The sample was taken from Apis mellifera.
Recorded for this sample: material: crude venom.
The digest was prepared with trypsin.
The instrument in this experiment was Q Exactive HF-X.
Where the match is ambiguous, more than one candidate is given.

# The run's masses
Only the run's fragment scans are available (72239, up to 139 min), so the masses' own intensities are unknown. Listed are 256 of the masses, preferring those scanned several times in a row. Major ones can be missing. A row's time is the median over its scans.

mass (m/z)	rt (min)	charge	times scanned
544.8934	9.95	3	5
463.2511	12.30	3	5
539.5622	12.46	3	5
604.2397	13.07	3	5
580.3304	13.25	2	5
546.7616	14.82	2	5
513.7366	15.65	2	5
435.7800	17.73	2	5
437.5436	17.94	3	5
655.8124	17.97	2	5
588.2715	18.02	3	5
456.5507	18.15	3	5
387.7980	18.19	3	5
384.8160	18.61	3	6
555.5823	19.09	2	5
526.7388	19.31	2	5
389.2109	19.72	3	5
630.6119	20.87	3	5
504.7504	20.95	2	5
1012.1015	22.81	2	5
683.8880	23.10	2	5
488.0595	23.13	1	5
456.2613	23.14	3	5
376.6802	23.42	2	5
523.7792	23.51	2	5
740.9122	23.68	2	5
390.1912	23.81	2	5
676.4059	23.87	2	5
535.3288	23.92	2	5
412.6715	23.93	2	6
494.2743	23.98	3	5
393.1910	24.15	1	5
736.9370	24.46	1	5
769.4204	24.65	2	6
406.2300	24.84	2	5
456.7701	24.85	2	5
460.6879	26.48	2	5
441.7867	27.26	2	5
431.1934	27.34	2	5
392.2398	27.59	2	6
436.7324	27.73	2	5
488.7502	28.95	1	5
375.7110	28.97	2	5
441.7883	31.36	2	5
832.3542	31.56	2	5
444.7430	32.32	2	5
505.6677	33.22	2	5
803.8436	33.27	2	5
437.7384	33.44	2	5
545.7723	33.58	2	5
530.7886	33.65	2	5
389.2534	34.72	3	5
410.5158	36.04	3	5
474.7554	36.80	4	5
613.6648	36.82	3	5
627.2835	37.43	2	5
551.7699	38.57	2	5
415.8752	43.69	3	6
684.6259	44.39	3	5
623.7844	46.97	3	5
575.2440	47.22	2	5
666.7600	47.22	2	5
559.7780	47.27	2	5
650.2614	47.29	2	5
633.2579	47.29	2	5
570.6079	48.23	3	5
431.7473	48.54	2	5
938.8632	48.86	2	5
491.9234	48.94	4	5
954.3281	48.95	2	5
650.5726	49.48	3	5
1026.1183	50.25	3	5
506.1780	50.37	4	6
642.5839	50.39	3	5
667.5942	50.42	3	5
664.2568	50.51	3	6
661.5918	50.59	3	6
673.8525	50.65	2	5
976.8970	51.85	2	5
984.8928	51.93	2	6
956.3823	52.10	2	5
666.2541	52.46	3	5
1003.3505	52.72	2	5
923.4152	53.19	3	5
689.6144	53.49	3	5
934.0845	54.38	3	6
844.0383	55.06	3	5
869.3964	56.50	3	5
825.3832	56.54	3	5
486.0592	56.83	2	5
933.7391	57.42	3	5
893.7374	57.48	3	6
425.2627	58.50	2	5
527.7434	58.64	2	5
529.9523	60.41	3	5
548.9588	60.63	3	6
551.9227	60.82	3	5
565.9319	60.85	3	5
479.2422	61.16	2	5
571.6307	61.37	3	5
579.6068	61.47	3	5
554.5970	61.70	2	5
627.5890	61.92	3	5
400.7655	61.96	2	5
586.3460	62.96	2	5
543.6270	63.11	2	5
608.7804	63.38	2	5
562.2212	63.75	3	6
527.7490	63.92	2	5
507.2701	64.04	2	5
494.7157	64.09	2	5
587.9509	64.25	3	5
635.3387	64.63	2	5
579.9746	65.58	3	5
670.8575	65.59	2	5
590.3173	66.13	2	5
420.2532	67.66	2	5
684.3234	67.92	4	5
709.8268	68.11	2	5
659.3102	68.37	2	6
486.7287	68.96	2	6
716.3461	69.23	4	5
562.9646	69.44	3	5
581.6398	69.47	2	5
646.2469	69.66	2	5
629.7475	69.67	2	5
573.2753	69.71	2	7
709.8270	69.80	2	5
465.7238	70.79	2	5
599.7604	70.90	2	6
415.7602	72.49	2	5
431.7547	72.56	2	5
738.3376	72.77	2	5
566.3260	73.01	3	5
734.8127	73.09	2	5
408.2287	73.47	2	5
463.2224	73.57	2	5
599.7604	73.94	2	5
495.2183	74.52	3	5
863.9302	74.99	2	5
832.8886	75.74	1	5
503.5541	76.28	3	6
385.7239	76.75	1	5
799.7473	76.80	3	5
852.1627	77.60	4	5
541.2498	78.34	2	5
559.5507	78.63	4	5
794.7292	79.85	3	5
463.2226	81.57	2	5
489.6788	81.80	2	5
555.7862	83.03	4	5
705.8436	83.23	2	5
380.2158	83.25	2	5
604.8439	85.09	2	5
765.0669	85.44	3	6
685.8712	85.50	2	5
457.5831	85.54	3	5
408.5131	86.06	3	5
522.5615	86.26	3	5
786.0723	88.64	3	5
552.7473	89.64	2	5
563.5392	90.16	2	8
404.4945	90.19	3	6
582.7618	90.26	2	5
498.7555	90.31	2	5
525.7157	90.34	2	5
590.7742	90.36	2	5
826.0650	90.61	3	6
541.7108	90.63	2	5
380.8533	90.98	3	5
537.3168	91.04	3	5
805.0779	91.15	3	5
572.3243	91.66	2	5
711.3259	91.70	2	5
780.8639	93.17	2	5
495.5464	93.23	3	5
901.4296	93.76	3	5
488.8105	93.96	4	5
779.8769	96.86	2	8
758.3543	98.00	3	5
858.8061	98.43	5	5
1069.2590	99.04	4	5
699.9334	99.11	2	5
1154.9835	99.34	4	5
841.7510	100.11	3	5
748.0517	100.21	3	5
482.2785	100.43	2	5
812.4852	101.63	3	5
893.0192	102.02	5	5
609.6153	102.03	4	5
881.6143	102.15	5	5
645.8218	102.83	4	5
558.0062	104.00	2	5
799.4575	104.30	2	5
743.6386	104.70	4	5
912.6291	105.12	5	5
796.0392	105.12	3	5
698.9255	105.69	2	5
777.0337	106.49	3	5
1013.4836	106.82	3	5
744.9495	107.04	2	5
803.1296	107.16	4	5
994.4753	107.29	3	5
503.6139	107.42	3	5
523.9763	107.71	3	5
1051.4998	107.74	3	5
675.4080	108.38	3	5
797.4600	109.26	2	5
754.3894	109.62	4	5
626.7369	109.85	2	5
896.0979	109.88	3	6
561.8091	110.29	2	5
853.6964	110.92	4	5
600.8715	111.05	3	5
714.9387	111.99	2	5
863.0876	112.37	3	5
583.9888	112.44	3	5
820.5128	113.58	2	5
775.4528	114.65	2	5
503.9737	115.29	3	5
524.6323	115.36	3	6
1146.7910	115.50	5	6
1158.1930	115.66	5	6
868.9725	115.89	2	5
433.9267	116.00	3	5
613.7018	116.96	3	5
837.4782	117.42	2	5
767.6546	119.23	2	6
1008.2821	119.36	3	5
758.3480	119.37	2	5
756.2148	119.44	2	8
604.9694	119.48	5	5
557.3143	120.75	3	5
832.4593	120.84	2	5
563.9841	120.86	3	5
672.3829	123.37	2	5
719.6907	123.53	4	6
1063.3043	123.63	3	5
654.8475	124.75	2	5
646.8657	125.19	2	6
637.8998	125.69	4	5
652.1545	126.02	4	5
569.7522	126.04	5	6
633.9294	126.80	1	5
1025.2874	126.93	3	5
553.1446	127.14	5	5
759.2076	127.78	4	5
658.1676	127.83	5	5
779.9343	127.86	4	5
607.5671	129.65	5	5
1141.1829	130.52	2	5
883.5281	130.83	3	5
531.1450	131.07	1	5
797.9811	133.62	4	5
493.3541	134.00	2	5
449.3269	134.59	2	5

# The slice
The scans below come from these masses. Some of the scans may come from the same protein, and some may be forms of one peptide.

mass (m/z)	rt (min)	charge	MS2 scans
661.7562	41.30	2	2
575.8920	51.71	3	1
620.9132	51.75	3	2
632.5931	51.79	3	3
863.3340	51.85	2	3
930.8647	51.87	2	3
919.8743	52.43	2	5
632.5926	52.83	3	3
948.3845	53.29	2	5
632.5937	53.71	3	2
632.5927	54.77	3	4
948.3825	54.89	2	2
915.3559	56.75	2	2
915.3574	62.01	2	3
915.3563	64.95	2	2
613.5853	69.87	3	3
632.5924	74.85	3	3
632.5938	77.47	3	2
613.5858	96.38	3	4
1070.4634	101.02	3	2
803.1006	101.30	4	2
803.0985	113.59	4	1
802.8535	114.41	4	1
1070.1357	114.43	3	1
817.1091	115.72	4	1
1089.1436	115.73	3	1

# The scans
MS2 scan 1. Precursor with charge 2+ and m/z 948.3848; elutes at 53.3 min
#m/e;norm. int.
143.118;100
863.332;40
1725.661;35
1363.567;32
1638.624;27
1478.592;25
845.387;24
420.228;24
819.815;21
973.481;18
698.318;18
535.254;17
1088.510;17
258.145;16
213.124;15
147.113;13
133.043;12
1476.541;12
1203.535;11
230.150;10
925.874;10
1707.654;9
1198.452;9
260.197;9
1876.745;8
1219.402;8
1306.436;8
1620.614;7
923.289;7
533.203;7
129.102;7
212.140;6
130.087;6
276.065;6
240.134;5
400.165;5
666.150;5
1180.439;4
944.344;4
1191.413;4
Top candidate: [+57.0215]-LSC[+57.0215]DC[+57.0215]DDKFYDC[+57.0215]LK (prob. 0.70)
Protein: Phospholipase A2 (P00630), if the peptide is right
Peak labels:
mz,ion
129.102,y1-H2O
130.087,y1-NH3
133.043,imm C(cam)
143.118,a1
147.113,y1
230.150,a2
240.134,b2-H2O
258.145,b2
260.197,y2
276.065,internal-C[+57.0215]D
400.165,b3-H2O
420.228,y3
533.203,b4
535.254,y4
698.318,y5
819.815,y12 2+
845.387,y6
863.332,y13 2+
923.289,b7
973.481,y7
1088.510,y8
1180.439,b9-H2O
1198.452,b9
1203.535,y9
1363.567,y10
1476.541,b11
1478.592,y11
1620.614,y12-H2O
1638.624,y12
1707.654,y13-H2O
1725.661,y13

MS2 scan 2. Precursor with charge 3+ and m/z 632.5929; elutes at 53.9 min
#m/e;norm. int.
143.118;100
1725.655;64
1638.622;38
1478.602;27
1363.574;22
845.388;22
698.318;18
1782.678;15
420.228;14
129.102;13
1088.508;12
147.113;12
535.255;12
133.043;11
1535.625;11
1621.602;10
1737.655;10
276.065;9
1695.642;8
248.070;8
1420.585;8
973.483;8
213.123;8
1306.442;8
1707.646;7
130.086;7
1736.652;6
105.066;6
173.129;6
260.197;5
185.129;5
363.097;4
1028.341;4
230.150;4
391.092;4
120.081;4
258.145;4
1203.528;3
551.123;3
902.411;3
Top candidate: [+57.0215]-LSC[+57.0215]DC[+57.0215]DDKFYDC[+57.0215]LK (prob. 0.70)
Protein: Phospholipase A2 (P00630), if the peptide is right
Peak labels:
mz,ion
120.081,imm F
129.102,y1-H2O
130.086,y1-NH3
133.043,imm C(cam)
143.118,a1
147.113,y1
230.150,a2
248.070,internal-SC[+57.0215]
258.145,b2
260.197,y2
276.065,internal-C[+57.0215]D
363.097,internal-SC[+57.0215]D
391.092,internal-DC[+57.0215]D
420.228,y3
535.255,y4
551.123,internal-C[+57.0215]DC[+57.0215]D
698.318,y5
845.388,y6
973.483,y7
1088.508,y8
1203.528,y9
1363.574,y10
1478.602,y11
1621.602,y12-NH3
1638.622,y12
1707.646,y13-H2O
1725.655,y13

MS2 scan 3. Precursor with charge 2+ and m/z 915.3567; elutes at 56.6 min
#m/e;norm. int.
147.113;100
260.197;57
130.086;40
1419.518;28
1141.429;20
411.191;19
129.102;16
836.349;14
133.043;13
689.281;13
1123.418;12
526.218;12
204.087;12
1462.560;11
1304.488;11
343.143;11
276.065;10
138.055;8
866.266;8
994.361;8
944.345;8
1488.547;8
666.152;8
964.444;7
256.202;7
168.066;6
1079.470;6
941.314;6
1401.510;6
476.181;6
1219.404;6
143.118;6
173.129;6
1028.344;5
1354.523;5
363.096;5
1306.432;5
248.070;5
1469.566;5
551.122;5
Top candidate: LSC[+57.0215]DC[+57.0215]DDKFYDC[+47.9847]LK (prob. 0.90)
Protein: Phospholipase A2 (P00630)
Peak labels:
mz,ion
129.102,y1-H2O
130.086,y1-NH3
133.043,imm C(cam)
147.113,y1
173.129,a2
248.070,internal-SC[+57.0215]
260.197,y2
276.065,internal-C[+57.0215]D
343.143,b3-H2O
363.096,internal-SC[+57.0215]D
411.191,y3
476.181,b4
526.218,y4
551.122,internal-C[+57.0215]DC[+57.0215]D
689.281,y5
836.349,y6
866.266,b7
964.444,y7
994.361,b8
1079.470,y8
1123.418,b9-H2O
1141.429,b9
1304.488,b10
1354.523,y10
1401.510,b11-H2O
1419.518,b11
1469.566,y11

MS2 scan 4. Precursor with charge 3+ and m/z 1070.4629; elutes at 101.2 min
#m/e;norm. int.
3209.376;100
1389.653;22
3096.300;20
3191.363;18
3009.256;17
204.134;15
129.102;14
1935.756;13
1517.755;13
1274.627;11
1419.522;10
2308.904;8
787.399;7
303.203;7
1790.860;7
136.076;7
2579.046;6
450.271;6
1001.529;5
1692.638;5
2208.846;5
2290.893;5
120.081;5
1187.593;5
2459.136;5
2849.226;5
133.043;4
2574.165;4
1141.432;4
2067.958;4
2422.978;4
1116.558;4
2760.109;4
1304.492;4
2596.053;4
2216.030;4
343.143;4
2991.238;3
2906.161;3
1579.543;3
Compared with scan 3, the neutral mass is about 1379.67 Da heavier. Recurring here: scan 3's b9, b10 and b11. Shifted by that mass: that scan's y3 to 1790.860 (y16 here), y6 to 2216.030 (y19 here), y8 to 2459.136 (y21 here), y11 to 2849.226 (y24 here).
Top candidate: LSC[+57.0215]DC[+57.0215]DDKFYDC[+57.0215]LKN[+0.9840]SADTISSYFVGK (prob. 0.99)
Protein: Phospholipase A2 (P00630)
Peak labels:
mz,ion
120.081,imm F
129.102,y1-H2O
133.043,imm C(cam)
136.076,imm Y
204.134,y2
303.203,y3
343.143,b3-H2O
450.271,y4
787.399,y7
1001.529,y9
1116.558,y10
1141.432,b9
1187.593,y11
1274.627,y12
1304.492,b10
1389.653,y13
1419.522,b11
1517.755,y14
1579.543,b12
1692.638,b13
1790.860,y16
1935.756,b15
2208.846,b18
2216.030,y19
2422.978,b20
2459.136,y21
2574.165,y22
2579.046,b22-H2O
2760.109,b23
2849.226,y24
2991.238,y25-H2O
3009.256,y25
3096.300,y26
3209.376,precursor

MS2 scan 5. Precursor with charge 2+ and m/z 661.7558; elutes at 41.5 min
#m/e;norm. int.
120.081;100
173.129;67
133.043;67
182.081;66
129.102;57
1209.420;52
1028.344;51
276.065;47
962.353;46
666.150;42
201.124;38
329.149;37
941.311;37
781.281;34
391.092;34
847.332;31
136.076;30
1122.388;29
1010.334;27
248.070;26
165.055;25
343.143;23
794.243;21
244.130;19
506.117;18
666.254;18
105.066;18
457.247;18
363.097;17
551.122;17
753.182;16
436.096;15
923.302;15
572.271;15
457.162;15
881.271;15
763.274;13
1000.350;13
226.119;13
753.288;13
Relative to scan 3, the neutral mass is about 507.20 Da lighter. Shifted by that mass: scan 3's y5 to 182.081 (y1 here), y6 to 329.149 (y2 here), y7 to 457.247 (y3 here), y8 to 572.271 (y4 here), y10 to 847.332 (y6 here).
Top candidate: LSC[+57.0215]DC[+57.0215]DDKFY (prob. 0.99)
Protein: Phospholipase A2 (P00630)
Peak labels:
mz,ion
120.081,imm F
133.043,imm C(cam)
136.076,imm Y
173.129,a2
182.081,y1
201.124,b2
244.130,internal-DK
248.070,internal-SC[+57.0215]
276.065,internal-C[+57.0215]D
329.149,y2
343.143,b3-H2O
363.097,internal-SC[+57.0215]D
391.092,internal-DC[+57.0215]D
436.096,internal-C[+57.0215]DC[+57.0215]
457.247,y3
506.117,internal-DC[+57.0215]DD
551.122,internal-C[+57.0215]DC[+57.0215]D
572.271,y4
847.332,y6
962.353,y7
1122.388,y8
1209.420,y9

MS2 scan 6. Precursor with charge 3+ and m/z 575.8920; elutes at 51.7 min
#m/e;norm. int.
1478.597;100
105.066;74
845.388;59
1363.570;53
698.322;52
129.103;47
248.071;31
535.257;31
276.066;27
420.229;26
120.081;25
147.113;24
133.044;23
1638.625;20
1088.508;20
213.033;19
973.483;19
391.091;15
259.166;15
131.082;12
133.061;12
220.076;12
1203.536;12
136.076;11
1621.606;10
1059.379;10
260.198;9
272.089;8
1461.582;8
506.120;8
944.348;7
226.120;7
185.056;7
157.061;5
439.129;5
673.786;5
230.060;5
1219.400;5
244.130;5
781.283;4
Top candidate: SC[+57.0215]DC[+57.0215]DDKFYDC[+57.0215]LK (prob. 0.99)
Protein: Phospholipase A2 (P00630)
Peak labels:
mz,ion
120.081,imm F
129.103,y1-H2O
133.044,imm C(cam)
136.076,imm Y
147.113,y1
220.076,a2
230.060,b2-H2O
244.130,internal-DK
248.071,b2
260.198,y2
276.066,internal-C[+57.0215]D
391.091,internal-DC[+57.0215]D
420.229,y3
439.129,internal-YDC[+57.0215]
506.120,internal-DC[+57.0215]DD
535.257,y4
698.322,y5
781.283,b12-H2O 2+
845.388,y6
973.483,y7
1088.508,y8
1203.536,y9
1363.570,y10
1461.582,y11-NH3
1478.597,y11
1621.606,y12-NH3
1638.625,y12

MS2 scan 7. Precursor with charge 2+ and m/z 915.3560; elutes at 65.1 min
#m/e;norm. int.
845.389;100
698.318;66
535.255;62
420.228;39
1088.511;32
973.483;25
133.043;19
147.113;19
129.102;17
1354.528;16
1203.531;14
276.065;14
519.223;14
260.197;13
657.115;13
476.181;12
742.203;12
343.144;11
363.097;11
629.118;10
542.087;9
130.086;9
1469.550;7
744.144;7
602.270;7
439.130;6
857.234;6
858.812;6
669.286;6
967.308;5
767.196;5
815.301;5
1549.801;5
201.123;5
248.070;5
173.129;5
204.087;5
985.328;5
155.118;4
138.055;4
The same precursor as scan 3, but 9 min later. A modification may sit on another residue here, which would move the fragments between the two sites. The peaks in common include that scan's b4, y1, y2, y10 and y11.
Top candidate: LSC[+57.0215]DC[+47.9847]DDKFYDC[+57.0215]LK (prob. 0.90)
Protein: Phospholipase A2 (P00630)
Peak labels:
mz,ion
129.102,y1-H2O
130.086,y1-NH3
133.043,imm C(cam)
147.113,y1
173.129,a2
201.123,b2
248.070,internal-SC[+57.0215]
260.197,y2
276.065,internal-C[+57.0215]D
343.144,b3-H2O
363.097,internal-SC[+57.0215]D
420.228,y3
439.130,internal-YDC[+57.0215]
476.181,b4
535.255,y4
542.087,internal-C[+57.0215]DC[+47.9847]D
602.270,y9 2+
698.318,y5
742.203,b6
815.301,y12 2+
845.389,y6
857.234,b7
858.812,y13 2+
967.308,b8-H2O
973.483,y7
985.328,b8
1088.511,y8
1203.531,y9
1354.528,y10
1469.550,y11

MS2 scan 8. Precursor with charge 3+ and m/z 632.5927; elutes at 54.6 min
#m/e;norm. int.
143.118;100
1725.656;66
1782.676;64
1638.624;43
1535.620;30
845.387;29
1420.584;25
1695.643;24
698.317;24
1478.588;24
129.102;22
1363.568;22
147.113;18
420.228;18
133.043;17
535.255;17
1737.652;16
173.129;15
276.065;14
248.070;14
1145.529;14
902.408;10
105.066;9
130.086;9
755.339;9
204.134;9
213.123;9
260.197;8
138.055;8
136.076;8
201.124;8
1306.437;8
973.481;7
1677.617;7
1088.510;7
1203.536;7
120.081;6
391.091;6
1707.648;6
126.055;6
Relative to scan 3, this peptide measures about 66.06 Da heavier. Shared peaks include scan 3's y1 and y2. Moved by the same mass: scan 3's y11 to 1535.620.
Top candidate: LSC[+57.0215]D[+57.0215]C[+57.0215]DDKFYDC[+57.0215]LK (prob. 0.55) / [+57.0215]-LSC[+57.0215]DC[+57.0215]DDKFYDC[+57.0215]LK (prob. 0.10)
These differ only in where the modification sits.
Protein: Phospholipase A2 (P00630), if the peptide is right
Peak labels, assuming the first:
mz,ion
120.081,imm F
129.102,y1-H2O
130.086,y1-NH3
133.043,imm C(cam)
136.076,imm Y
147.113,y1
173.129,a2
201.124,b2
248.070,internal-SC[+57.0215]
260.197,y2
276.065,internal-C[+57.0215]D
391.091,internal-C[+57.0215]DD
420.228,y3
535.255,y4
698.317,y5
845.387,y6
973.481,y7
1088.510,y8
1203.536,y9
1363.568,y10
1535.620,y11
1695.643,y12
1782.676,y13

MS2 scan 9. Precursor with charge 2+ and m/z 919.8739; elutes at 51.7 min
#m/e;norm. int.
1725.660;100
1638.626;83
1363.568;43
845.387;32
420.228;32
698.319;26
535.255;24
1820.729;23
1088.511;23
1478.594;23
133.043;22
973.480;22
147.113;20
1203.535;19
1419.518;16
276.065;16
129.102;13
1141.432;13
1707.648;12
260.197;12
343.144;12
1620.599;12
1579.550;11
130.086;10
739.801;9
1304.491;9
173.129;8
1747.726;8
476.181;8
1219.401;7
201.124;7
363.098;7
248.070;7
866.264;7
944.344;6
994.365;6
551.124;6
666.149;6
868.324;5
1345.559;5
Against scan 3, the neutral mass is about 9.03 Da heavier. The peaks in common include that scan's b4, b7, b8, b9, b10, b11, y1 and y2. Shifted by that mass: that scan's y3 to 420.228, y4 to 535.255, y5 to 698.319, y6 to 845.387, y7 to 973.480.
Top candidate: LSC[+57.0215]DC[+57.0215]DDKFYDC[+57.0215]LK (prob. 0.99)
Protein: Phospholipase A2 (P00630)
Peak labels:
mz,ion
129.102,y1-H2O
130.086,y1-NH3
133.043,imm C(cam)
147.113,y1
173.129,a2
201.124,b2
248.070,internal-SC[+57.0215]
260.197,y2
276.065,internal-C[+57.0215]D
343.144,b3-H2O
363.098,internal-SC[+57.0215]D
420.228,y3
476.181,b4
535.255,y4
551.124,internal-C[+57.0215]DC[+57.0215]D
698.319,y5
739.801,y11 2+
845.387,y6
866.264,b7
973.480,y7
994.365,b8
1088.511,y8
1141.432,b9
1203.535,y9
1304.491,b10
1345.559,y10-H2O
1363.568,y10
1419.518,b11
1478.594,y11
1579.550,b12
1638.626,y12
1707.648,y13-H2O
1725.660,y13

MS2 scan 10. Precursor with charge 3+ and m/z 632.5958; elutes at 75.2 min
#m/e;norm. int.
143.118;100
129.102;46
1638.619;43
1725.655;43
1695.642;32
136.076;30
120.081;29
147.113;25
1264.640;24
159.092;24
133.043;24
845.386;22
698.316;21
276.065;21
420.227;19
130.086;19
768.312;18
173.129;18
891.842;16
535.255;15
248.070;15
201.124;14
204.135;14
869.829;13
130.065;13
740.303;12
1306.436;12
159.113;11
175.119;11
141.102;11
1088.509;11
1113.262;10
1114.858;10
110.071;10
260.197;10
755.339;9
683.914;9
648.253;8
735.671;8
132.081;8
Top candidate: LSC[+57.0215]DC[+57.0215]D[+57.0215]DKFYDC[+57.0215]LK (prob. 0.35) / LSC[+57.0215]D[+57.0215]C[+57.0215]DDKFYDC[+57.0215]LK (prob. 0.35)
These differ only in where the modification sits.
Protein: Phospholipase A2 (P00630), if the peptide is right
Peak labels, assuming the first:
mz,ion
120.081,imm F
129.102,y1-H2O
130.086,y1-NH3
133.043,imm C(cam)
136.076,imm Y
147.113,y1
173.129,a2
201.124,b2
260.197,y2
420.227,y3
535.255,y4
698.316,y5
768.312,y11 2+
845.386,y6
891.842,y13 2+
1088.509,y8
1695.642,y12

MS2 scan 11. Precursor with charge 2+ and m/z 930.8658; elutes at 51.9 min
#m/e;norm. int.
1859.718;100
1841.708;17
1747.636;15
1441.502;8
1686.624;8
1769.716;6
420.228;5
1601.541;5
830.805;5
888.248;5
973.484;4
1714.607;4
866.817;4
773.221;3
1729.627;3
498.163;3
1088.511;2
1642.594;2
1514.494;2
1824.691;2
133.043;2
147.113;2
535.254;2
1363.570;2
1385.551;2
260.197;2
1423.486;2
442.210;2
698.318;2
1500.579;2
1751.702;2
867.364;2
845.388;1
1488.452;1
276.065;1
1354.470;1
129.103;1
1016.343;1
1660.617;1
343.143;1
Relative to scan 9, this peptide measures about 21.98 Da heavier. Recurring here: scan 9's y2, y3, y4, y5, y6, y7, y8 and y10. Moved by the same mass: scan 9's b4 to 498.163, b7 to 888.248, b8 to 1016.343, b11 to 1441.502, b12 to 1601.541.
Top candidate: LSC[+57.0215]DC[+57.0215]DDKFYDC[+57.0215]LK, carrying a sodium ion in place of a proton (+21.982 Da) at an undetermined site (prob. 0.90)
Protein: Phospholipase A2 (P00630)
Peak labels:
mz,ion
129.103,y1-H2O
133.043,imm C(cam)
147.113,y1
260.197,y2
343.143,b3-H2O
420.228,y3
498.163,b4
535.254,y4
698.318,y5
773.221,b6
830.805,y12 2+
845.388,y6
888.248,b7
973.484,y7
1016.343,b8
1088.511,y8
1363.570,y10
1423.486,b11-H2O
1441.502,b11
1500.579,y11
1601.541,b12
1642.594,y12-H2O
1660.617,y12
1686.624,a13
1714.607,b13
1729.627,y13-H2O
1747.636,y13

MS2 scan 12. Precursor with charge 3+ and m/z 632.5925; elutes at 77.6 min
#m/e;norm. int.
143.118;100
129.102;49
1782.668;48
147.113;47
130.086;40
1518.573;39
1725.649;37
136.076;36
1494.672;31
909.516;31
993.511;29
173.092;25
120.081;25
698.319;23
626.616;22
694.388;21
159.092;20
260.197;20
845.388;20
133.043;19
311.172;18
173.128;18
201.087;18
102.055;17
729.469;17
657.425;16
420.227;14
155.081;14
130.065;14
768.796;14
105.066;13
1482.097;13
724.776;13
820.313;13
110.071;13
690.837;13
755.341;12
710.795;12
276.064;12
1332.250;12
Top candidate: LSC[+57.0215]DC[+57.0215]DDK[+57.0215]FYDC[+57.0215]LK (prob. 0.25) / LSC[+57.0215]DC[+57.0215]D[+57.0215]DKFYDC[+57.0215]LK (prob. 0.15) / LSC[+57.0215]DC[+57.0215]DD[+57.0215]KFYDC[+57.0215]LK (prob. 0.15) / [+57.0215]-LSC[+57.0215]DC[+57.0215]DDKFYDC[+57.0215]LK (prob. 0.15)
These differ only in where the modification sits.
Protein: Phospholipase A2 (P00630), if the peptide is right
Peak labels, assuming the first:
mz,ion
120.081,imm F
129.102,y1-H2O
130.086,y1-NH3
133.043,imm C(cam)
136.076,imm Y
147.113,y1
173.128,a2
260.197,y2
420.227,y3
698.319,y5
710.795,y10 2+
845.388,y6
1782.668,y13

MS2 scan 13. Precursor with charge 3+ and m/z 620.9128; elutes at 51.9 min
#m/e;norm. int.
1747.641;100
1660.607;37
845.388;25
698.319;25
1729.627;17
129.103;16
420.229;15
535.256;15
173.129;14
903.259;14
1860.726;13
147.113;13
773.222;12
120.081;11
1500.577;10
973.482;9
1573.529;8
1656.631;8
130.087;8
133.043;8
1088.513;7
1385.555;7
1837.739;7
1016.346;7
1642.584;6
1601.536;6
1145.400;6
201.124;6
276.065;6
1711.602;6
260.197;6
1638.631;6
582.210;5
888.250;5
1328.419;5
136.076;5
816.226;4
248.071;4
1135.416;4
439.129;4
Same neutral mass as scan 11, at another charge and at about the same time. Shared peaks include scan 11's y4, y5, y6, y7, y8, y11, y12 and y13.
Top candidate: LSC[+57.0215]DC[+57.0215]DDKFYDC[+57.0215]LK + a sodium ion in place of a proton (+21.982 Da) (site open) (prob. 0.90)
Protein: Phospholipase A2 (P00630)
Peak labels:
mz,ion
120.081,imm F
129.103,y1-H2O
130.087,y1-NH3
133.043,imm C(cam)
136.076,imm Y
147.113,y1
173.129,a2
201.124,b2
248.071,internal-SC[+57.0215]
260.197,y2
276.065,internal-C[+57.0215]D
420.229,y3
439.129,internal-YDC[+57.0215]
535.256,y4
582.210,b9 2+
698.319,y5
773.222,b6
845.388,y6
888.250,b7
973.482,y7
1016.346,b8
1088.513,y8
1145.400,b9-H2O
1500.577,y11
1601.536,b12
1642.584,y12-H2O
1660.607,y12
1729.627,y13-H2O
1747.641,y13
1860.726,precursor

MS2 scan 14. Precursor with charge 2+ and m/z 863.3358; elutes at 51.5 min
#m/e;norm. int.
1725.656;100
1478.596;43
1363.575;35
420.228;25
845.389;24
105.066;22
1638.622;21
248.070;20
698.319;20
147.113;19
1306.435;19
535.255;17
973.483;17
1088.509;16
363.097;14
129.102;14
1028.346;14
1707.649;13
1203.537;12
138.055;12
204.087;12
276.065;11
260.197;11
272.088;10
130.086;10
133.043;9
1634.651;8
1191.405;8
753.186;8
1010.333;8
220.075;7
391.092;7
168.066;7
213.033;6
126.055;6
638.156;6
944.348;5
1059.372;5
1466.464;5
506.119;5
The same neutral mass as scan 6, in a different charge state and at about the same time. The peaks in common include scan 6's y5, y6, y7, y8, y9, y10, y11 and y12.
Top candidate: SC[+57.0215]DC[+57.0215]DDKFYDC[+57.0215]LK (prob. 0.99)
Protein: Phospholipase A2 (P00630)
Peak labels:
mz,ion
129.102,y1-H2O
130.086,y1-NH3
133.043,imm C(cam)
147.113,y1
220.075,a2
248.070,b2
260.197,y2
276.065,internal-C[+57.0215]D
363.097,b3
391.092,internal-DC[+57.0215]D
420.228,y3
506.119,internal-DC[+57.0215]DD
535.255,y4
638.156,b5
698.319,y5
753.186,b6
845.389,y6
973.483,y7
1010.333,b8-H2O
1028.346,b8
1088.509,y8
1191.405,b9
1203.537,y9
1306.435,b10
1363.575,y10
1466.464,b11
1478.596,y11
1638.622,y12
1725.656,precursor

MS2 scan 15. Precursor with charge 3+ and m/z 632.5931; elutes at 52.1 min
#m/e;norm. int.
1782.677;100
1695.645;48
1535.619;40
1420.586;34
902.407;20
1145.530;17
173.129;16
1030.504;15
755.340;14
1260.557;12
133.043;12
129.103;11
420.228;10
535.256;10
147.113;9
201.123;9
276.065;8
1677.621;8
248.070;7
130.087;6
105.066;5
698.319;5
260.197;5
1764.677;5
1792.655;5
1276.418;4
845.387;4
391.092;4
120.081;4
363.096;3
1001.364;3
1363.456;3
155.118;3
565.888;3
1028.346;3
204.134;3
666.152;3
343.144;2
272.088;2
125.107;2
Against scan 9, the neutral mass is about 57.02 Da heavier. Recurring here: scan 9's b2, y1, y2, y3, y4, y5 and y6. Shifted by that mass: that scan's y7 to 1030.504, y8 to 1145.530, y9 to 1260.557, y10 to 1420.586, y11 to 1535.619.
Top candidate: LSC[+57.0215]DC[+57.0215]DDK[+57.0215]FYDC[+57.0215]LK (prob. 0.65)
Protein: Phospholipase A2 (P00630), if the peptide is right
Peak labels:
mz,ion
120.081,imm F
129.103,y1-H2O
130.087,y1-NH3
133.043,imm C(cam)
147.113,y1
173.129,a2
201.123,b2
248.070,internal-SC[+57.0215]
260.197,y2
276.065,internal-C[+57.0215]D
343.144,b3-H2O
363.096,internal-SC[+57.0215]D
391.092,internal-DC[+57.0215]D
420.228,y3
535.256,y4
565.888,y12 3+
698.319,y5
845.387,y6
1030.504,y7
1145.530,y8
1260.557,y9
1420.586,y10
1535.619,y11
1677.621,y12-H2O
1695.645,y12
1764.677,y13-H2O
1782.677,y13

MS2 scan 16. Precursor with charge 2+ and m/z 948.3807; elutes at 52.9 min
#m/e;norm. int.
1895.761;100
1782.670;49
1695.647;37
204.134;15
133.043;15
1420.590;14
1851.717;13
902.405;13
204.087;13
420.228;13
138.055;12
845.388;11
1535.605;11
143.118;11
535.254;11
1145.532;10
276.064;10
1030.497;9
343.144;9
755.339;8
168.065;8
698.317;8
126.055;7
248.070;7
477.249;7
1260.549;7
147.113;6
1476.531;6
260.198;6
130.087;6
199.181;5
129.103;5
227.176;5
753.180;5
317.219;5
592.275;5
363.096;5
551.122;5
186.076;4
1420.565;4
Top candidate: LSC[+57.0215]DC[+57.0215]DDKFYD[+57.0215]C[+57.0215]LK (prob. 0.20) / LSC[+57.0215]DC[+57.0215]DDK[+57.0215]FYDC[+57.0215]LK (prob. 0.15)
These differ only in where the modification sits.
Protein: Phospholipase A2 (P00630), if the peptide is right
Peak labels, assuming the first:
mz,ion
129.103,y1-H2O
130.087,y1-NH3
133.043,imm C(cam)
147.113,y1
248.070,internal-SC[+57.0215]
260.198,y2
276.064,internal-C[+57.0215]D
343.144,b3-H2O
363.096,internal-SC[+57.0215]D
420.228,y3
551.122,internal-C[+57.0215]DC[+57.0215]D
592.275,y4
755.339,y5
902.405,y6
1030.497,y7
1145.532,y8
1260.549,y9
1420.590,y10
1476.531,b11
1535.605,y11
1695.647,y12
1782.670,y13
1895.761,precursor

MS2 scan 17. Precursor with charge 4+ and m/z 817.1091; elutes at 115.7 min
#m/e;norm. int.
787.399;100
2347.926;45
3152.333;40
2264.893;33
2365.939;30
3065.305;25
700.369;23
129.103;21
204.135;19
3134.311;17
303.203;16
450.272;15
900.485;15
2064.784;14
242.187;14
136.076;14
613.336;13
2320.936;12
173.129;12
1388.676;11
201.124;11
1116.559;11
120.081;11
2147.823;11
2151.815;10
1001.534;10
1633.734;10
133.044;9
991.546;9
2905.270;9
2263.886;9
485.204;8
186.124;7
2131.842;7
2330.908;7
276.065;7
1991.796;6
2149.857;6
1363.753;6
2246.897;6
Top candidate: LSC[+57.0215]DC[+57.0215]DDKFYDC[+57.0215]LK[+57.0215]NSADTISSYFVGK (prob. 0.15) / LSC[+57.0215]DC[+57.0215]DDK[+57.0215]FYDC[+57.0215]LKNSADTISSYFVGK (prob. 0.15) / LSC[+57.0215]DC[+57.0215]DDKFYD[+57.0215]C[+57.0215]LKNSADTISSYFVGK (prob. 0.10) / LSC[+57.0215]DC[+57.0215]D[+57.0215]DKFYDC[+57.0215]LKNSADTISSYFVGK (prob. 0.10)
These differ only in where the modification sits.
Protein: Phospholipase A2 (P00630), if the peptide is right
Peak labels, assuming the first:
mz,ion
120.081,imm F
129.103,y1-H2O
133.044,imm C(cam)
136.076,imm Y
173.129,a2
186.124,y2-H2O
201.124,b2
204.135,y2
276.065,internal-C[+57.0215]D
303.203,y3
450.272,y4
485.204,internal-SSYF
613.336,y5
700.369,y6
787.399,y7
900.485,y8
1001.534,y9
1116.559,y10
1388.676,y13
1991.796,b15
2131.842,b17-H2O
2149.857,b17
2246.897,b18-H2O
2264.893,b18
2347.926,b19-H2O
2365.939,b19
2905.270,y24
3065.305,y25
3134.311,y26-H2O
3152.333,y26

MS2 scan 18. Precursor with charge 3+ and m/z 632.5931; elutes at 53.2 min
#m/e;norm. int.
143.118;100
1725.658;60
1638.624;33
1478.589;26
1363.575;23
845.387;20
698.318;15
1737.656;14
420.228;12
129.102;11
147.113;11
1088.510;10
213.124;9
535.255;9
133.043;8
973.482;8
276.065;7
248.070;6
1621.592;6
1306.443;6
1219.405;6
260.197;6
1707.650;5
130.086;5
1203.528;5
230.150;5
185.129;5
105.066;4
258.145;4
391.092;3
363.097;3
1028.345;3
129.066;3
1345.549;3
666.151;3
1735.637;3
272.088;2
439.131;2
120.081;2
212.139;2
Relative to scan 9, this peptide measures about 57.02 Da heavier. The peaks in common include that scan's y6, y7, y8, y9, y10, y11, y12 and y13. Moved by the same mass: scan 9's b2 to 258.145.
Top candidate: [+57.0215]-LSC[+57.0215]DC[+57.0215]DDKFYDC[+57.0215]LK (prob. 0.80)
Protein: Phospholipase A2 (P00630), if the peptide is right
Peak labels:
mz,ion
120.081,imm F
129.102,y1-H2O
130.086,y1-NH3
133.043,imm C(cam)
143.118,a1
147.113,y1
230.150,a2
248.070,internal-SC[+57.0215]
258.145,b2
260.197,y2
276.065,internal-C[+57.0215]D
363.097,internal-SC[+57.0215]D
391.092,internal-DC[+57.0215]D
420.228,y3
439.131,internal-YDC[+57.0215]
535.255,y4
698.318,y5
845.387,y6
973.482,y7
1088.510,y8
1203.528,y9
1345.549,y10-H2O
1363.575,y10
1478.589,y11
1621.592,y12-NH3
1638.624,y12
1707.650,y13-H2O
1725.658,y13

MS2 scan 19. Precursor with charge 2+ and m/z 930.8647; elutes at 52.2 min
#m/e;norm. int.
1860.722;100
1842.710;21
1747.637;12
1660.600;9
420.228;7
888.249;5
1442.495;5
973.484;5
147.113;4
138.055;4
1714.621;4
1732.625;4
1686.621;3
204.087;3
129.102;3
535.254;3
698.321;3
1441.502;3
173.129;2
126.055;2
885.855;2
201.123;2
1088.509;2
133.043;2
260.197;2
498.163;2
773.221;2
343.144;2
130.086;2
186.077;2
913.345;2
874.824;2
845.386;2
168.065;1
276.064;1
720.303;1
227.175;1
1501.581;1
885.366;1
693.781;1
The same neutral mass as scan 13, at another charge and at about the same time. Recurring here: scan 13's y3, y4, y5, y6, y7, y8, y12 and y13.
Top candidate: LSC[+57.0215]DC[+57.0215]DDKFYDC[+57.0215]LK + a sodium ion in place of a proton (+21.982 Da) (site open) (prob. 0.90)
Protein: Phospholipase A2 (P00630)
Peak labels:
mz,ion
129.102,y1-H2O
130.086,y1-NH3
133.043,imm C(cam)
147.113,y1
173.129,a2
201.123,b2
260.197,y2
343.144,b3-H2O
420.228,y3
498.163,b4
535.254,y4
698.321,y5
773.221,b6
845.386,y6
888.249,b7
973.484,y7
1088.509,y8
1441.502,b11
1660.600,y12
1686.621,a13
1714.621,b13
1747.637,y13
1860.722,precursor

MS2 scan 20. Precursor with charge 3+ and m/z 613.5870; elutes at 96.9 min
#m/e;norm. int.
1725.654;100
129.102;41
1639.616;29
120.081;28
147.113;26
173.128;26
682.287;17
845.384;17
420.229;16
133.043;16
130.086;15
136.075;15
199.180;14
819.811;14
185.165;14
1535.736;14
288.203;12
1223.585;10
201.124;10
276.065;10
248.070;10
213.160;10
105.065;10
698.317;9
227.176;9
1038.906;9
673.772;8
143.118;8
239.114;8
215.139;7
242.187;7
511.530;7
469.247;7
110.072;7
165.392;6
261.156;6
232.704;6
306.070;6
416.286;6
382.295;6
The same neutral mass as scan 9, in a different charge state, but 45 min later. Shared peaks include scan 9's b2, y1, y3, y5, y6 and y13.
Top candidate: LSC[+57.0215]DC[+57.0215]DDKFYDC[+57.0215]LK (prob. 0.99)
Protein: Phospholipase A2 (P00630)
Peak labels:
mz,ion
120.081,imm F
129.102,y1-H2O
130.086,y1-NH3
133.043,imm C(cam)
136.075,imm Y
147.113,y1
173.128,a2
201.124,b2
242.187,y2-H2O
248.070,internal-SC[+57.0215]
276.065,internal-C[+57.0215]D
420.229,y3
673.772,y10-NH3 2+
682.287,y10 2+
698.317,y5
819.811,y12 2+
845.384,y6
1725.654,y13

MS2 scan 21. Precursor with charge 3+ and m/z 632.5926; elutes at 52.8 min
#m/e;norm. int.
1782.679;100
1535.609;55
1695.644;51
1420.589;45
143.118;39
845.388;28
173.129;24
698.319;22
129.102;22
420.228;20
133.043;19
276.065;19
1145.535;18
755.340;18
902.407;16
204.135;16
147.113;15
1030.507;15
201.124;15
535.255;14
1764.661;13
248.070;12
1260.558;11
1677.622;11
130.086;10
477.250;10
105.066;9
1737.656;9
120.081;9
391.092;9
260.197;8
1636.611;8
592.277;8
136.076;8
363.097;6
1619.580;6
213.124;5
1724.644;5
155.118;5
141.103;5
Compared with scan 20, this peptide measures about 57.02 Da heavier. Recurring here: that scan's b2, y1, y3, y5 and y6. Moved by the same mass: scan 20's y13 to 1782.679.
Top candidate: LSC[+57.0215]DC[+57.0215]DDK[+57.0215]FYDC[+57.0215]LK (prob. 0.55) / LSC[+57.0215]DC[+57.0215]DDKFYD[+57.0215]C[+57.0215]LK (prob. 0.15)
These differ only in where the modification sits.
Protein: Phospholipase A2 (P00630), if the peptide is right
Peak labels, assuming the first:
mz,ion
120.081,imm F
129.102,y1-H2O
130.086,y1-NH3
133.043,imm C(cam)
136.076,imm Y
147.113,y1
173.129,a2
201.124,b2
248.070,internal-SC[+57.0215]
260.197,y2
276.065,internal-C[+57.0215]D
363.097,internal-SC[+57.0215]D
391.092,internal-DC[+57.0215]D
420.228,y3
535.255,y4
698.319,y5
845.388,y6
1030.507,y7
1145.535,y8
1260.558,y9
1420.589,y10
1535.609,y11
1677.622,y12-H2O
1695.644,y12
1764.661,y13-H2O
1782.679,y13

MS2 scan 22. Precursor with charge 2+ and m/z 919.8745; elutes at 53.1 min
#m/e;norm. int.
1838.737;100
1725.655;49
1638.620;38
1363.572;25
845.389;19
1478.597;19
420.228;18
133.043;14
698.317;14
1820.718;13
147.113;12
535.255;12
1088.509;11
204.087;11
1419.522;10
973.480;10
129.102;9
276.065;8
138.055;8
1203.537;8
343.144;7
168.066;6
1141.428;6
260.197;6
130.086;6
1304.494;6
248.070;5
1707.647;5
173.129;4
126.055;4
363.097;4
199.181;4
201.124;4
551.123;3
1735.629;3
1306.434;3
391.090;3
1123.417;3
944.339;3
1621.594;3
Same precursor as scan 9. The peaks in common include that scan's y6, y7, y8, y9, y10, y11, y12 and y13.
Top candidate: LSC[+57.0215]DC[+57.0215]DDKFYDC[+57.0215]LK (prob. 0.99)
Protein: Phospholipase A2 (P00630)
Peak labels:
mz,ion
129.102,y1-H2O
130.086,y1-NH3
133.043,imm C(cam)
147.113,y1
173.129,a2
201.124,b2
248.070,internal-SC[+57.0215]
260.197,y2
276.065,internal-C[+57.0215]D
343.144,b3-H2O
363.097,internal-SC[+57.0215]D
391.090,internal-DC[+57.0215]D
420.228,y3
535.255,y4
551.123,internal-C[+57.0215]DC[+57.0215]D
698.317,y5
845.389,y6
973.480,y7
1088.509,y8
1123.417,b9-H2O
1141.428,b9
1203.537,y9
1304.494,b10
1363.572,y10
1419.522,b11
1478.597,y11
1621.594,y12-NH3
1638.620,y12
1707.647,y13-H2O
1725.655,y13
1838.737,precursor

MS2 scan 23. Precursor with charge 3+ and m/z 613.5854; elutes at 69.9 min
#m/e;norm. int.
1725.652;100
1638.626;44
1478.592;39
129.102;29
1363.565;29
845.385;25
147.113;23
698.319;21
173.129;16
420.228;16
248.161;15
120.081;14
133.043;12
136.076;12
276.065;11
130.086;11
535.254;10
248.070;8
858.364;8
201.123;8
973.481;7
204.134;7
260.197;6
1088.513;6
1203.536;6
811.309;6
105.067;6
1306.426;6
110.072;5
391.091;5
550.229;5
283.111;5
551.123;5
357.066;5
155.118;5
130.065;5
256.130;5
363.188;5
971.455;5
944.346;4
Same neutral mass as scan 22, at another charge, but 17 min later. The peaks in common include scan 22's y6, y7, y8, y9, y10, y11, y12 and y13.
Top candidate: LSC[+57.0215]DC[+57.0215]DDKFYDC[+57.0215]LK (prob. 0.99)
Protein: Phospholipase A2 (P00630)
Peak labels:
mz,ion
120.081,imm F
129.102,y1-H2O
130.086,y1-NH3
133.043,imm C(cam)
136.076,imm Y
147.113,y1
173.129,a2
201.123,b2
248.070,internal-SC[+57.0215]
260.197,y2
276.065,internal-C[+57.0215]D
391.091,internal-DC[+57.0215]D
420.228,y3
535.254,y4
551.123,internal-C[+57.0215]DC[+57.0215]D
698.319,y5
811.309,y12-NH3 2+
845.385,y6
973.481,y7
1088.513,y8
1203.536,y9
1363.565,y10
1478.592,y11
1638.626,y12
1725.652,y13

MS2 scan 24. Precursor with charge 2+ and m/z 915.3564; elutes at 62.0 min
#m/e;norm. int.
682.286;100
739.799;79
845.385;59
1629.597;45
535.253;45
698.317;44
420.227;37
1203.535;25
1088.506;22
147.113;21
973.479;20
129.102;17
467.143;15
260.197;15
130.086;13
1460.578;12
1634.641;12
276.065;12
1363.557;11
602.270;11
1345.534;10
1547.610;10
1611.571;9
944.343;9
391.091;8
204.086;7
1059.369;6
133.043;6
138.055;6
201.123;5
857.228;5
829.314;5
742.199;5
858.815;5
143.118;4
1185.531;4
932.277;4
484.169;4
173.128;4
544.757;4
The same precursor as scan 7, but 3 min earlier. A modification may sit on another residue here, which would move the fragments between the two sites. Recurring here: that scan's y4, y5, y6, y7, y8, y9, y9 2+ and y13 2+.
Top candidate: LSC[+47.9847]DC[+57.0215]DDKFYDC[+57.0215]LK (prob. 0.90)
Protein: Phospholipase A2 (P00630)
Peak labels:
mz,ion
129.102,y1-H2O
130.086,y1-NH3
133.043,imm C(cam)
147.113,y1
173.128,a2
201.123,b2
260.197,y2
276.065,internal-DC[+57.0215]
391.091,internal-DC[+57.0215]D
420.227,y3
467.143,b4
535.253,y4
544.757,y8 2+
602.270,y9 2+
682.286,y10 2+
698.317,y5
739.799,y11 2+
742.199,b6
845.385,y6
857.228,b7
858.815,y13 2+
973.479,y7
1088.506,y8
1185.531,y9-H2O
1203.535,y9
1363.557,y10
1460.578,y11-H2O
1611.571,y12-H2O
1629.597,y12

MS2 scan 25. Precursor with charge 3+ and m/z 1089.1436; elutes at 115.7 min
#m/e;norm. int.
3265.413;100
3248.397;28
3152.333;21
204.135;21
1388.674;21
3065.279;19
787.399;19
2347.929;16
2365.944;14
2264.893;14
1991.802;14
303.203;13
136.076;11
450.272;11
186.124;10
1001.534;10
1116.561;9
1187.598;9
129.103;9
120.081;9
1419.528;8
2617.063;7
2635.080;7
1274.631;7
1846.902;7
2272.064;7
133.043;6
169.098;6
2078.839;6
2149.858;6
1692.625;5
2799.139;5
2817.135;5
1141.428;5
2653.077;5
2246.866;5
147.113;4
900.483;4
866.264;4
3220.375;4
Against scan 4, the neutral mass is about 56.04 Da heavier. Shared peaks include that scan's y2, y3, y4, y7, y9, y10, y11 and y12. Moved by the same mass: that scan's b15 to 1991.802, b18 to 2264.893, y16 to 1846.902, y19 to 2272.064, y25 to 3065.279.
Top candidate: LSC[+57.0215]DC[+57.0215]DDKFYDC[+57.0215]LK[+57.0215]NSADTISSYFVGK (prob. 0.90)
Protein: Phospholipase A2 (P00630)
Peak labels:
mz,ion
120.081,imm F
129.103,y1-H2O
133.043,imm C(cam)
136.076,imm Y
147.113,y1
186.124,y2-H2O
204.135,y2
303.203,y3
450.272,y4
787.399,y7
866.264,b7
900.483,y8
1001.534,y9
1116.561,y10
1141.428,b9
1187.598,y11
1274.631,y12
1388.674,y13
1419.528,b11
1692.625,b13
1846.902,y16
1991.802,b15
2078.839,b16
2149.858,b17
2246.866,b18-H2O
2264.893,b18
2272.064,y19
2347.929,b19-H2O
2365.944,b19
2635.080,b22-H2O
2653.077,b22
2799.139,b23-NH3
3065.279,y25
3152.333,y26
3265.413,precursor

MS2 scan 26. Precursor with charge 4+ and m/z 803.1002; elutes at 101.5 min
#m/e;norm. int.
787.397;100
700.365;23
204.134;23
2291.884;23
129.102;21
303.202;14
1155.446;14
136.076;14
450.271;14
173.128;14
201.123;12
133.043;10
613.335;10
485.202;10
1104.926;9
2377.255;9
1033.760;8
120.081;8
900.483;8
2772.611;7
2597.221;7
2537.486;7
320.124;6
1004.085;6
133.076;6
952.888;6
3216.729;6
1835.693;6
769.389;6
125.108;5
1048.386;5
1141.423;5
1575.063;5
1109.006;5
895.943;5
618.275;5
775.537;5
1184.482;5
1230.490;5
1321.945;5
The same neutral mass as scan 4, in a different charge state and at about the same time. Recurring here: scan 4's b9, y2, y3, y4 and y7.
Top candidate: LSC[+57.0215]DC[+57.0215]DDKFYDC[+57.0215]LKN[+0.9840]SADTISSYFVGK (prob. 0.80)
Protein: Phospholipase A2 (P00630), if the peptide is right
Peak labels:
mz,ion
120.081,imm F
129.102,y1-H2O
133.043,imm C(cam)
136.076,imm Y
173.128,a2
201.123,b2
204.134,y2
303.202,y3
450.271,y4
485.202,internal-SSYF
613.335,y5
700.365,y6
769.389,y7-H2O
787.397,y7
895.943,y16 2+
900.483,y8
1104.926,b18 2+
1141.423,b9
1155.446,b19 2+
2291.884,b19-H2O

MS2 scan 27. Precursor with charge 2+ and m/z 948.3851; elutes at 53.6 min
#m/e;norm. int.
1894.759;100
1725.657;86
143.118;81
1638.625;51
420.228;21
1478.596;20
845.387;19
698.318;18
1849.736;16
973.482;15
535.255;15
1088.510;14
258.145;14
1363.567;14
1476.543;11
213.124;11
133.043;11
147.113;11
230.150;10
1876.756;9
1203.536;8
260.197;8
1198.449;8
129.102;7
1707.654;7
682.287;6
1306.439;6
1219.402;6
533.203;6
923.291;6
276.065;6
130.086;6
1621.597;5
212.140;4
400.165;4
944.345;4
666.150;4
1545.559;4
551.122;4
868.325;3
Compared with scan 20, the neutral mass is about 57.02 Da heavier. The peaks in common include that scan's y1, y3, y5, y6, y10 2+ and y13. Shifted by that mass: that scan's b2 to 258.145.
Top candidate: [+57.0215]-LSC[+57.0215]DC[+57.0215]DDKFYDC[+57.0215]LK (prob. 0.75)
Protein: Phospholipase A2 (P00630), if the peptide is right
Peak labels:
mz,ion
129.102,y1-H2O
130.086,y1-NH3
133.043,imm C(cam)
143.118,a1
147.113,y1
230.150,a2
258.145,b2
260.197,y2
276.065,internal-C[+57.0215]D
400.165,b3-H2O
420.228,y3
533.203,b4
535.255,y4
551.122,internal-C[+57.0215]DC[+57.0215]D
682.287,y10 2+
698.318,y5
845.387,y6
923.291,b7
973.482,y7
1088.510,y8
1198.449,b9
1203.536,y9
1363.567,y10
1476.543,b11
1478.596,y11
1621.597,y12-NH3
1638.625,y12
1707.654,y13-H2O
1725.657,y13

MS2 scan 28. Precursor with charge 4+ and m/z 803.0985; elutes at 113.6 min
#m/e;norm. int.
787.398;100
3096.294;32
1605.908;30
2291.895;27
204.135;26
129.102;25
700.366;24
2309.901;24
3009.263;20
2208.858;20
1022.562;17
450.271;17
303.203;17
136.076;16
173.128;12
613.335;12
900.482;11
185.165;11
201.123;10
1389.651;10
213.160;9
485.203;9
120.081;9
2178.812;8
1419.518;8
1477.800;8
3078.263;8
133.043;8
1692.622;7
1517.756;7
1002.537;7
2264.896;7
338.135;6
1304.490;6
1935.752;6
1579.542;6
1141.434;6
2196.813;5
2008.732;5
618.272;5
Same neutral mass as scan 4, in a different charge state, but 12 min later. The peaks in common include that scan's y2, y3, y4, y7, y13, y14, y25 and y26.
Top candidate: LSC[+57.0215]DC[+57.0215]DDKFYDC[+57.0215]LKN[+0.9840]SADTISSYFVGK (prob. 0.90)
Protein: Phospholipase A2 (P00630)
Peak labels:
mz,ion
120.081,imm F
129.102,y1-H2O
133.043,imm C(cam)
136.076,imm Y
173.128,a2
201.123,b2
204.135,y2
303.203,y3
338.135,internal-SSY
450.271,y4
485.203,internal-SSYF
613.335,y5
700.366,y6
787.398,y7
900.482,y8
1141.434,b9
1304.490,b10
1389.651,y13
1419.518,b11
1517.756,y14
1579.542,b12
1692.622,b13
1935.752,b15
2208.858,b18
2291.895,b19-H2O
2309.901,b19
3009.263,y25
3078.263,y26-H2O
3096.294,y26

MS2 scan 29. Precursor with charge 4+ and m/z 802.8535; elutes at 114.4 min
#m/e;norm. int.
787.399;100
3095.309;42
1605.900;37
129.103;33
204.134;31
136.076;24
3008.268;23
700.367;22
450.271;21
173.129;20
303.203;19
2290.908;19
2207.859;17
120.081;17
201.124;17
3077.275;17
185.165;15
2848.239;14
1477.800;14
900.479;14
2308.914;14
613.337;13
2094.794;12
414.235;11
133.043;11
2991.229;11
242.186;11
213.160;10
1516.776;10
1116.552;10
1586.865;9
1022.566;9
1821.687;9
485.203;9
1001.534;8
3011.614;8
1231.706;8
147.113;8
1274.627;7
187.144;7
Relative to scan 25, the neutral mass is about 57.02 Da lighter. Shared peaks include that scan's y2, y3, y4, y7, y8, y9, y10 and y12. Shifted by that mass: scan 25's b18 to 2207.859, b19 to 2308.914, y25 to 3008.268, y26 to 3095.309.
Top candidate: LSC[+57.0215]DC[+57.0215]DDKFYDC[+57.0215]LKNSADTISSYFVGK (prob. 0.99)
Protein: Phospholipase A2 (P00630)
Peak labels:
mz,ion
120.081,imm F
129.103,y1-H2O
133.043,imm C(cam)
136.076,imm Y
147.113,y1
173.129,a2
201.124,b2
204.134,y2
242.186,internal-LK
303.203,y3
450.271,y4
485.203,internal-SSYF
613.337,y5
700.367,y6
787.399,y7
900.479,y8
1001.534,y9
1116.552,y10
1274.627,y12
1516.776,y14
2207.859,b18
2290.908,b19-H2O
2308.914,b19
2848.239,y24
2991.229,y25-NH3
3008.268,y25
3077.275,y26-H2O
3095.309,y26

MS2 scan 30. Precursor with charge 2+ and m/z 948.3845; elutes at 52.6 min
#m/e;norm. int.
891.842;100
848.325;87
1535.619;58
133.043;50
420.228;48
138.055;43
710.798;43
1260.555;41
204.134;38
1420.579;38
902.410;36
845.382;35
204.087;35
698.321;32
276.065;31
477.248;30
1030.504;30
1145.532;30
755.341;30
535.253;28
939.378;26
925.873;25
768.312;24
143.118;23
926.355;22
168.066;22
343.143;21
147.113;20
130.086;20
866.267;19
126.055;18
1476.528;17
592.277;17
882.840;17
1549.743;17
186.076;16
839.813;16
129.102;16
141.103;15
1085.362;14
Against scan 20, this peptide measures about 57.02 Da heavier. Shared peaks include scan 20's y1 and y3. Shifted by that mass, divided by the ion's charge: that scan's y5 to 755.341, y6 to 902.410, y10 2+ to 710.798, y12 2+ to 848.325.
Top candidate: LSC[+57.0215]DC[+57.0215]DDKFYD[+57.0215]C[+57.0215]LK (prob. 0.50) / LSC[+57.0215]DC[+57.0215]DDK[+57.0215]FYDC[+57.0215]LK (prob. 0.20)
These differ only in where the modification sits.
Protein: Phospholipase A2 (P00630), if the peptide is right
Peak labels, assuming the first:
mz,ion
129.102,y1-H2O
130.086,y1-NH3
133.043,imm C(cam)
147.113,y1
276.065,internal-C[+57.0215]D
343.143,b3-H2O
420.228,y3
592.277,y4
710.798,y10 2+
755.341,y5
768.312,y11 2+
839.813,y12-NH3 2+
848.325,y12 2+
866.267,b7
882.840,y13-H2O 2+
891.842,y13 2+
902.410,y6
939.378,precursor-H2O 2+
1030.504,y7
1145.532,y8
1260.555,y9
1420.579,y10
1535.619,y11

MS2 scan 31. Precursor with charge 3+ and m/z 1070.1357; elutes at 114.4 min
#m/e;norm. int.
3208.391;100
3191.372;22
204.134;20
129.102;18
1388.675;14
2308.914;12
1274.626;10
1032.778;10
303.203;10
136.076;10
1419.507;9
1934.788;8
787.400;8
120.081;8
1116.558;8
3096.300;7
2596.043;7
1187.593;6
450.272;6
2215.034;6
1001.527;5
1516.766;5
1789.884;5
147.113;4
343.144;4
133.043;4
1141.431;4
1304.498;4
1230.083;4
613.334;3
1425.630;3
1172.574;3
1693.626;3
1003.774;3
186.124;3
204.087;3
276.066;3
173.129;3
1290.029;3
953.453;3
The same neutral mass as scan 29, in a different charge state and at about the same time. The peaks in common include that scan's y3, y4, y5, y7, y9, y10, y12 and y14.
Top candidate: LSC[+57.0215]DC[+57.0215]DDKFYDC[+57.0215]LKNSADTISSYFVGK (prob. 0.99)
Protein: Phospholipase A2 (P00630)
Peak labels:
mz,ion
120.081,imm F
129.102,y1-H2O
133.043,imm C(cam)
136.076,imm Y
147.113,y1
173.129,a2
186.124,y2-H2O
204.134,y2
276.066,internal-C[+57.0215]D
303.203,y3
343.144,b3-H2O
450.272,y4
613.334,y5
787.400,y7
1001.527,y9
1116.558,y10
1141.431,b9
1187.593,y11
1274.626,y12
1290.029,b22-NH3 2+
1304.498,b10
1388.675,y13
1419.507,b11
1516.766,y14
1789.884,y16
1934.788,b15
2215.034,y19
2308.914,b19
2596.043,b22
3208.391,precursor

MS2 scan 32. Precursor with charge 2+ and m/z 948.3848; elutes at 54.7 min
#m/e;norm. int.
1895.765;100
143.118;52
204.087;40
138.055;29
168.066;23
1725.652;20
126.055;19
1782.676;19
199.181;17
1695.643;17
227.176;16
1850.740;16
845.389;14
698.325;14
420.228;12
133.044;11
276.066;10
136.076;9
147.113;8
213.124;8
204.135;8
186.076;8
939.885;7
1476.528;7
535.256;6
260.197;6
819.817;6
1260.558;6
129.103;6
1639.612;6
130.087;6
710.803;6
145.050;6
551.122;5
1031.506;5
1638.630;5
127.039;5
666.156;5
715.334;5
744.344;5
Top candidate: LSC[+57.0215]DC[+57.0215]DDK[+57.0215]FYDC[+57.0215]LK (prob. 0.30) / LSC[+57.0215]DC[+57.0215]DD[+57.0215]KFYDC[+57.0215]LK (prob. 0.20) / LSC[+57.0215]DC[+57.0215]D[+57.0215]DKFYDC[+57.0215]LK (prob. 0.20) / [+57.0215]-LSC[+57.0215]DC[+57.0215]DDKFYDC[+57.0215]LK (prob. 0.10)
These differ only in where the modification sits.
Protein: Phospholipase A2 (P00630), if the peptide is right
Peak labels, assuming the first:
mz,ion
129.103,y1-H2O
130.087,y1-NH3
133.044,imm C(cam)
136.076,imm Y
147.113,y1
260.197,y2
420.228,y3
535.256,y4
551.122,internal-C[+57.0215]DC[+57.0215]D
698.325,y5
710.803,y10 2+
845.389,y6
1260.558,y9
1476.528,b11
1695.643,y12
1782.676,y13
1895.765,precursor

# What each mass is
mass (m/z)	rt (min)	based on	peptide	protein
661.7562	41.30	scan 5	LSC[+57.0215]DC[+57.0215]DDKFY	Phospholipase A2 (P00630)
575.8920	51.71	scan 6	SC[+57.0215]DC[+57.0215]DDKFYDC[+57.0215]LK	Phospholipase A2 (P00630)
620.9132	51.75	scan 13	LSC[+57.0215]DC[+57.0215]DDKFYDC[+57.0215]LK and a sodium ion in place of a proton (+21.982 Da), position not fixed by the fragments	Phospholipase A2 (P00630)
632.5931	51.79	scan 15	LSC[+57.0215]DC[+57.0215]DDK[+57.0215]FYDC[+57.0215]LK (uncertain)	Phospholipase A2 (P00630), if the peptide is right
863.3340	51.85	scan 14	SC[+57.0215]DC[+57.0215]DDKFYDC[+57.0215]LK	Phospholipase A2 (P00630)
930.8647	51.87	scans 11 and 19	LSC[+57.0215]DC[+57.0215]DDKFYDC[+57.0215]LK with a sodium ion in place of a proton (+21.982 Da) (unlocalised)	Phospholipase A2 (P00630)
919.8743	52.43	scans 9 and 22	LSC[+57.0215]DC[+57.0215]DDKFYDC[+57.0215]LK	Phospholipase A2 (P00630)
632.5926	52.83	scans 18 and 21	[+57.0215]-LSC[+57.0215]DC[+57.0215]DDKFYDC[+57.0215]LK (uncertain)	Phospholipase A2 (P00630), if the peptide is right
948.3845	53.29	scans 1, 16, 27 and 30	[+57.0215]-LSC[+57.0215]DC[+57.0215]DDKFYDC[+57.0215]LK (uncertain)	Phospholipase A2 (P00630), if the peptide is right
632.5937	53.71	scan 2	[+57.0215]-LSC[+57.0215]DC[+57.0215]DDKFYDC[+57.0215]LK (uncertain)	Phospholipase A2 (P00630), if the peptide is right
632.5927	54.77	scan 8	LSC[+57.0215]D[+57.0215]C[+57.0215]DDKFYDC[+57.0215]LK (uncertain)	Phospholipase A2 (P00630), if the peptide is right
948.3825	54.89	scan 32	LSC[+57.0215]DC[+57.0215]DDK[+57.0215]FYDC[+57.0215]LK (only a guess)	Phospholipase A2 (P00630), if the peptide is right
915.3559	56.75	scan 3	LSC[+57.0215]DC[+57.0215]DDKFYDC[+47.9847]LK	Phospholipase A2 (P00630)
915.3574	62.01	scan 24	LSC[+47.9847]DC[+57.0215]DDKFYDC[+57.0215]LK	Phospholipase A2 (P00630)
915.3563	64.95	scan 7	LSC[+57.0215]DC[+47.9847]DDKFYDC[+57.0215]LK	Phospholipase A2 (P00630)
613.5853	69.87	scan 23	LSC[+57.0215]DC[+57.0215]DDKFYDC[+57.0215]LK	Phospholipase A2 (P00630)
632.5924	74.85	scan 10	LSC[+57.0215]DC[+57.0215]D[+57.0215]DKFYDC[+57.0215]LK (only a guess)	Phospholipase A2 (P00630), if the peptide is right
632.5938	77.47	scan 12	LSC[+57.0215]DC[+57.0215]DDK[+57.0215]FYDC[+57.0215]LK (only a guess)	Phospholipase A2 (P00630), if the peptide is right
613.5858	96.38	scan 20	LSC[+57.0215]DC[+57.0215]DDKFYDC[+57.0215]LK	Phospholipase A2 (P00630)
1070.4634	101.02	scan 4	LSC[+57.0215]DC[+57.0215]DDKFYDC[+57.0215]LKN[+0.9840]SADTISSYFVGK	Phospholipase A2 (P00630)
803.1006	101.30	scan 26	LSC[+57.0215]DC[+57.0215]DDKFYDC[+57.0215]LKN[+0.9840]SADTISSYFVGK (uncertain)	Phospholipase A2 (P00630), if the peptide is right
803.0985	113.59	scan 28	LSC[+57.0215]DC[+57.0215]DDKFYDC[+57.0215]LKN[+0.9840]SADTISSYFVGK	Phospholipase A2 (P00630)
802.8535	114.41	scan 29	LSC[+57.0215]DC[+57.0215]DDKFYDC[+57.0215]LKNSADTISSYFVGK	Phospholipase A2 (P00630)
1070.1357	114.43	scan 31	LSC[+57.0215]DC[+57.0215]DDKFYDC[+57.0215]LKNSADTISSYFVGK	Phospholipase A2 (P00630)
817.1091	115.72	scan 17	LSC[+57.0215]DC[+57.0215]DDKFYDC[+57.0215]LK[+57.0215]NSADTISSYFVGK (only a guess)	Phospholipase A2 (P00630), if the peptide is right
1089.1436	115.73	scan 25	LSC[+57.0215]DC[+57.0215]DDKFYDC[+57.0215]LK[+57.0215]NSADTISSYFVGK	Phospholipase A2 (P00630)

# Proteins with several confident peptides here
- Scans 3, 4, 5, 6, 7, 9, 11, 13, 14, 19, 20, 22, 23, 24, 25, 28, 29 and 31: 4 peptides of Phospholipase A2 (P00630). These scans cover residues 92-118 of its 167 residues. Scans 1, 2, 8, 10, 12, 15, 16, 17, 18, 21, 26, 27, 30 and 32 may belong here too.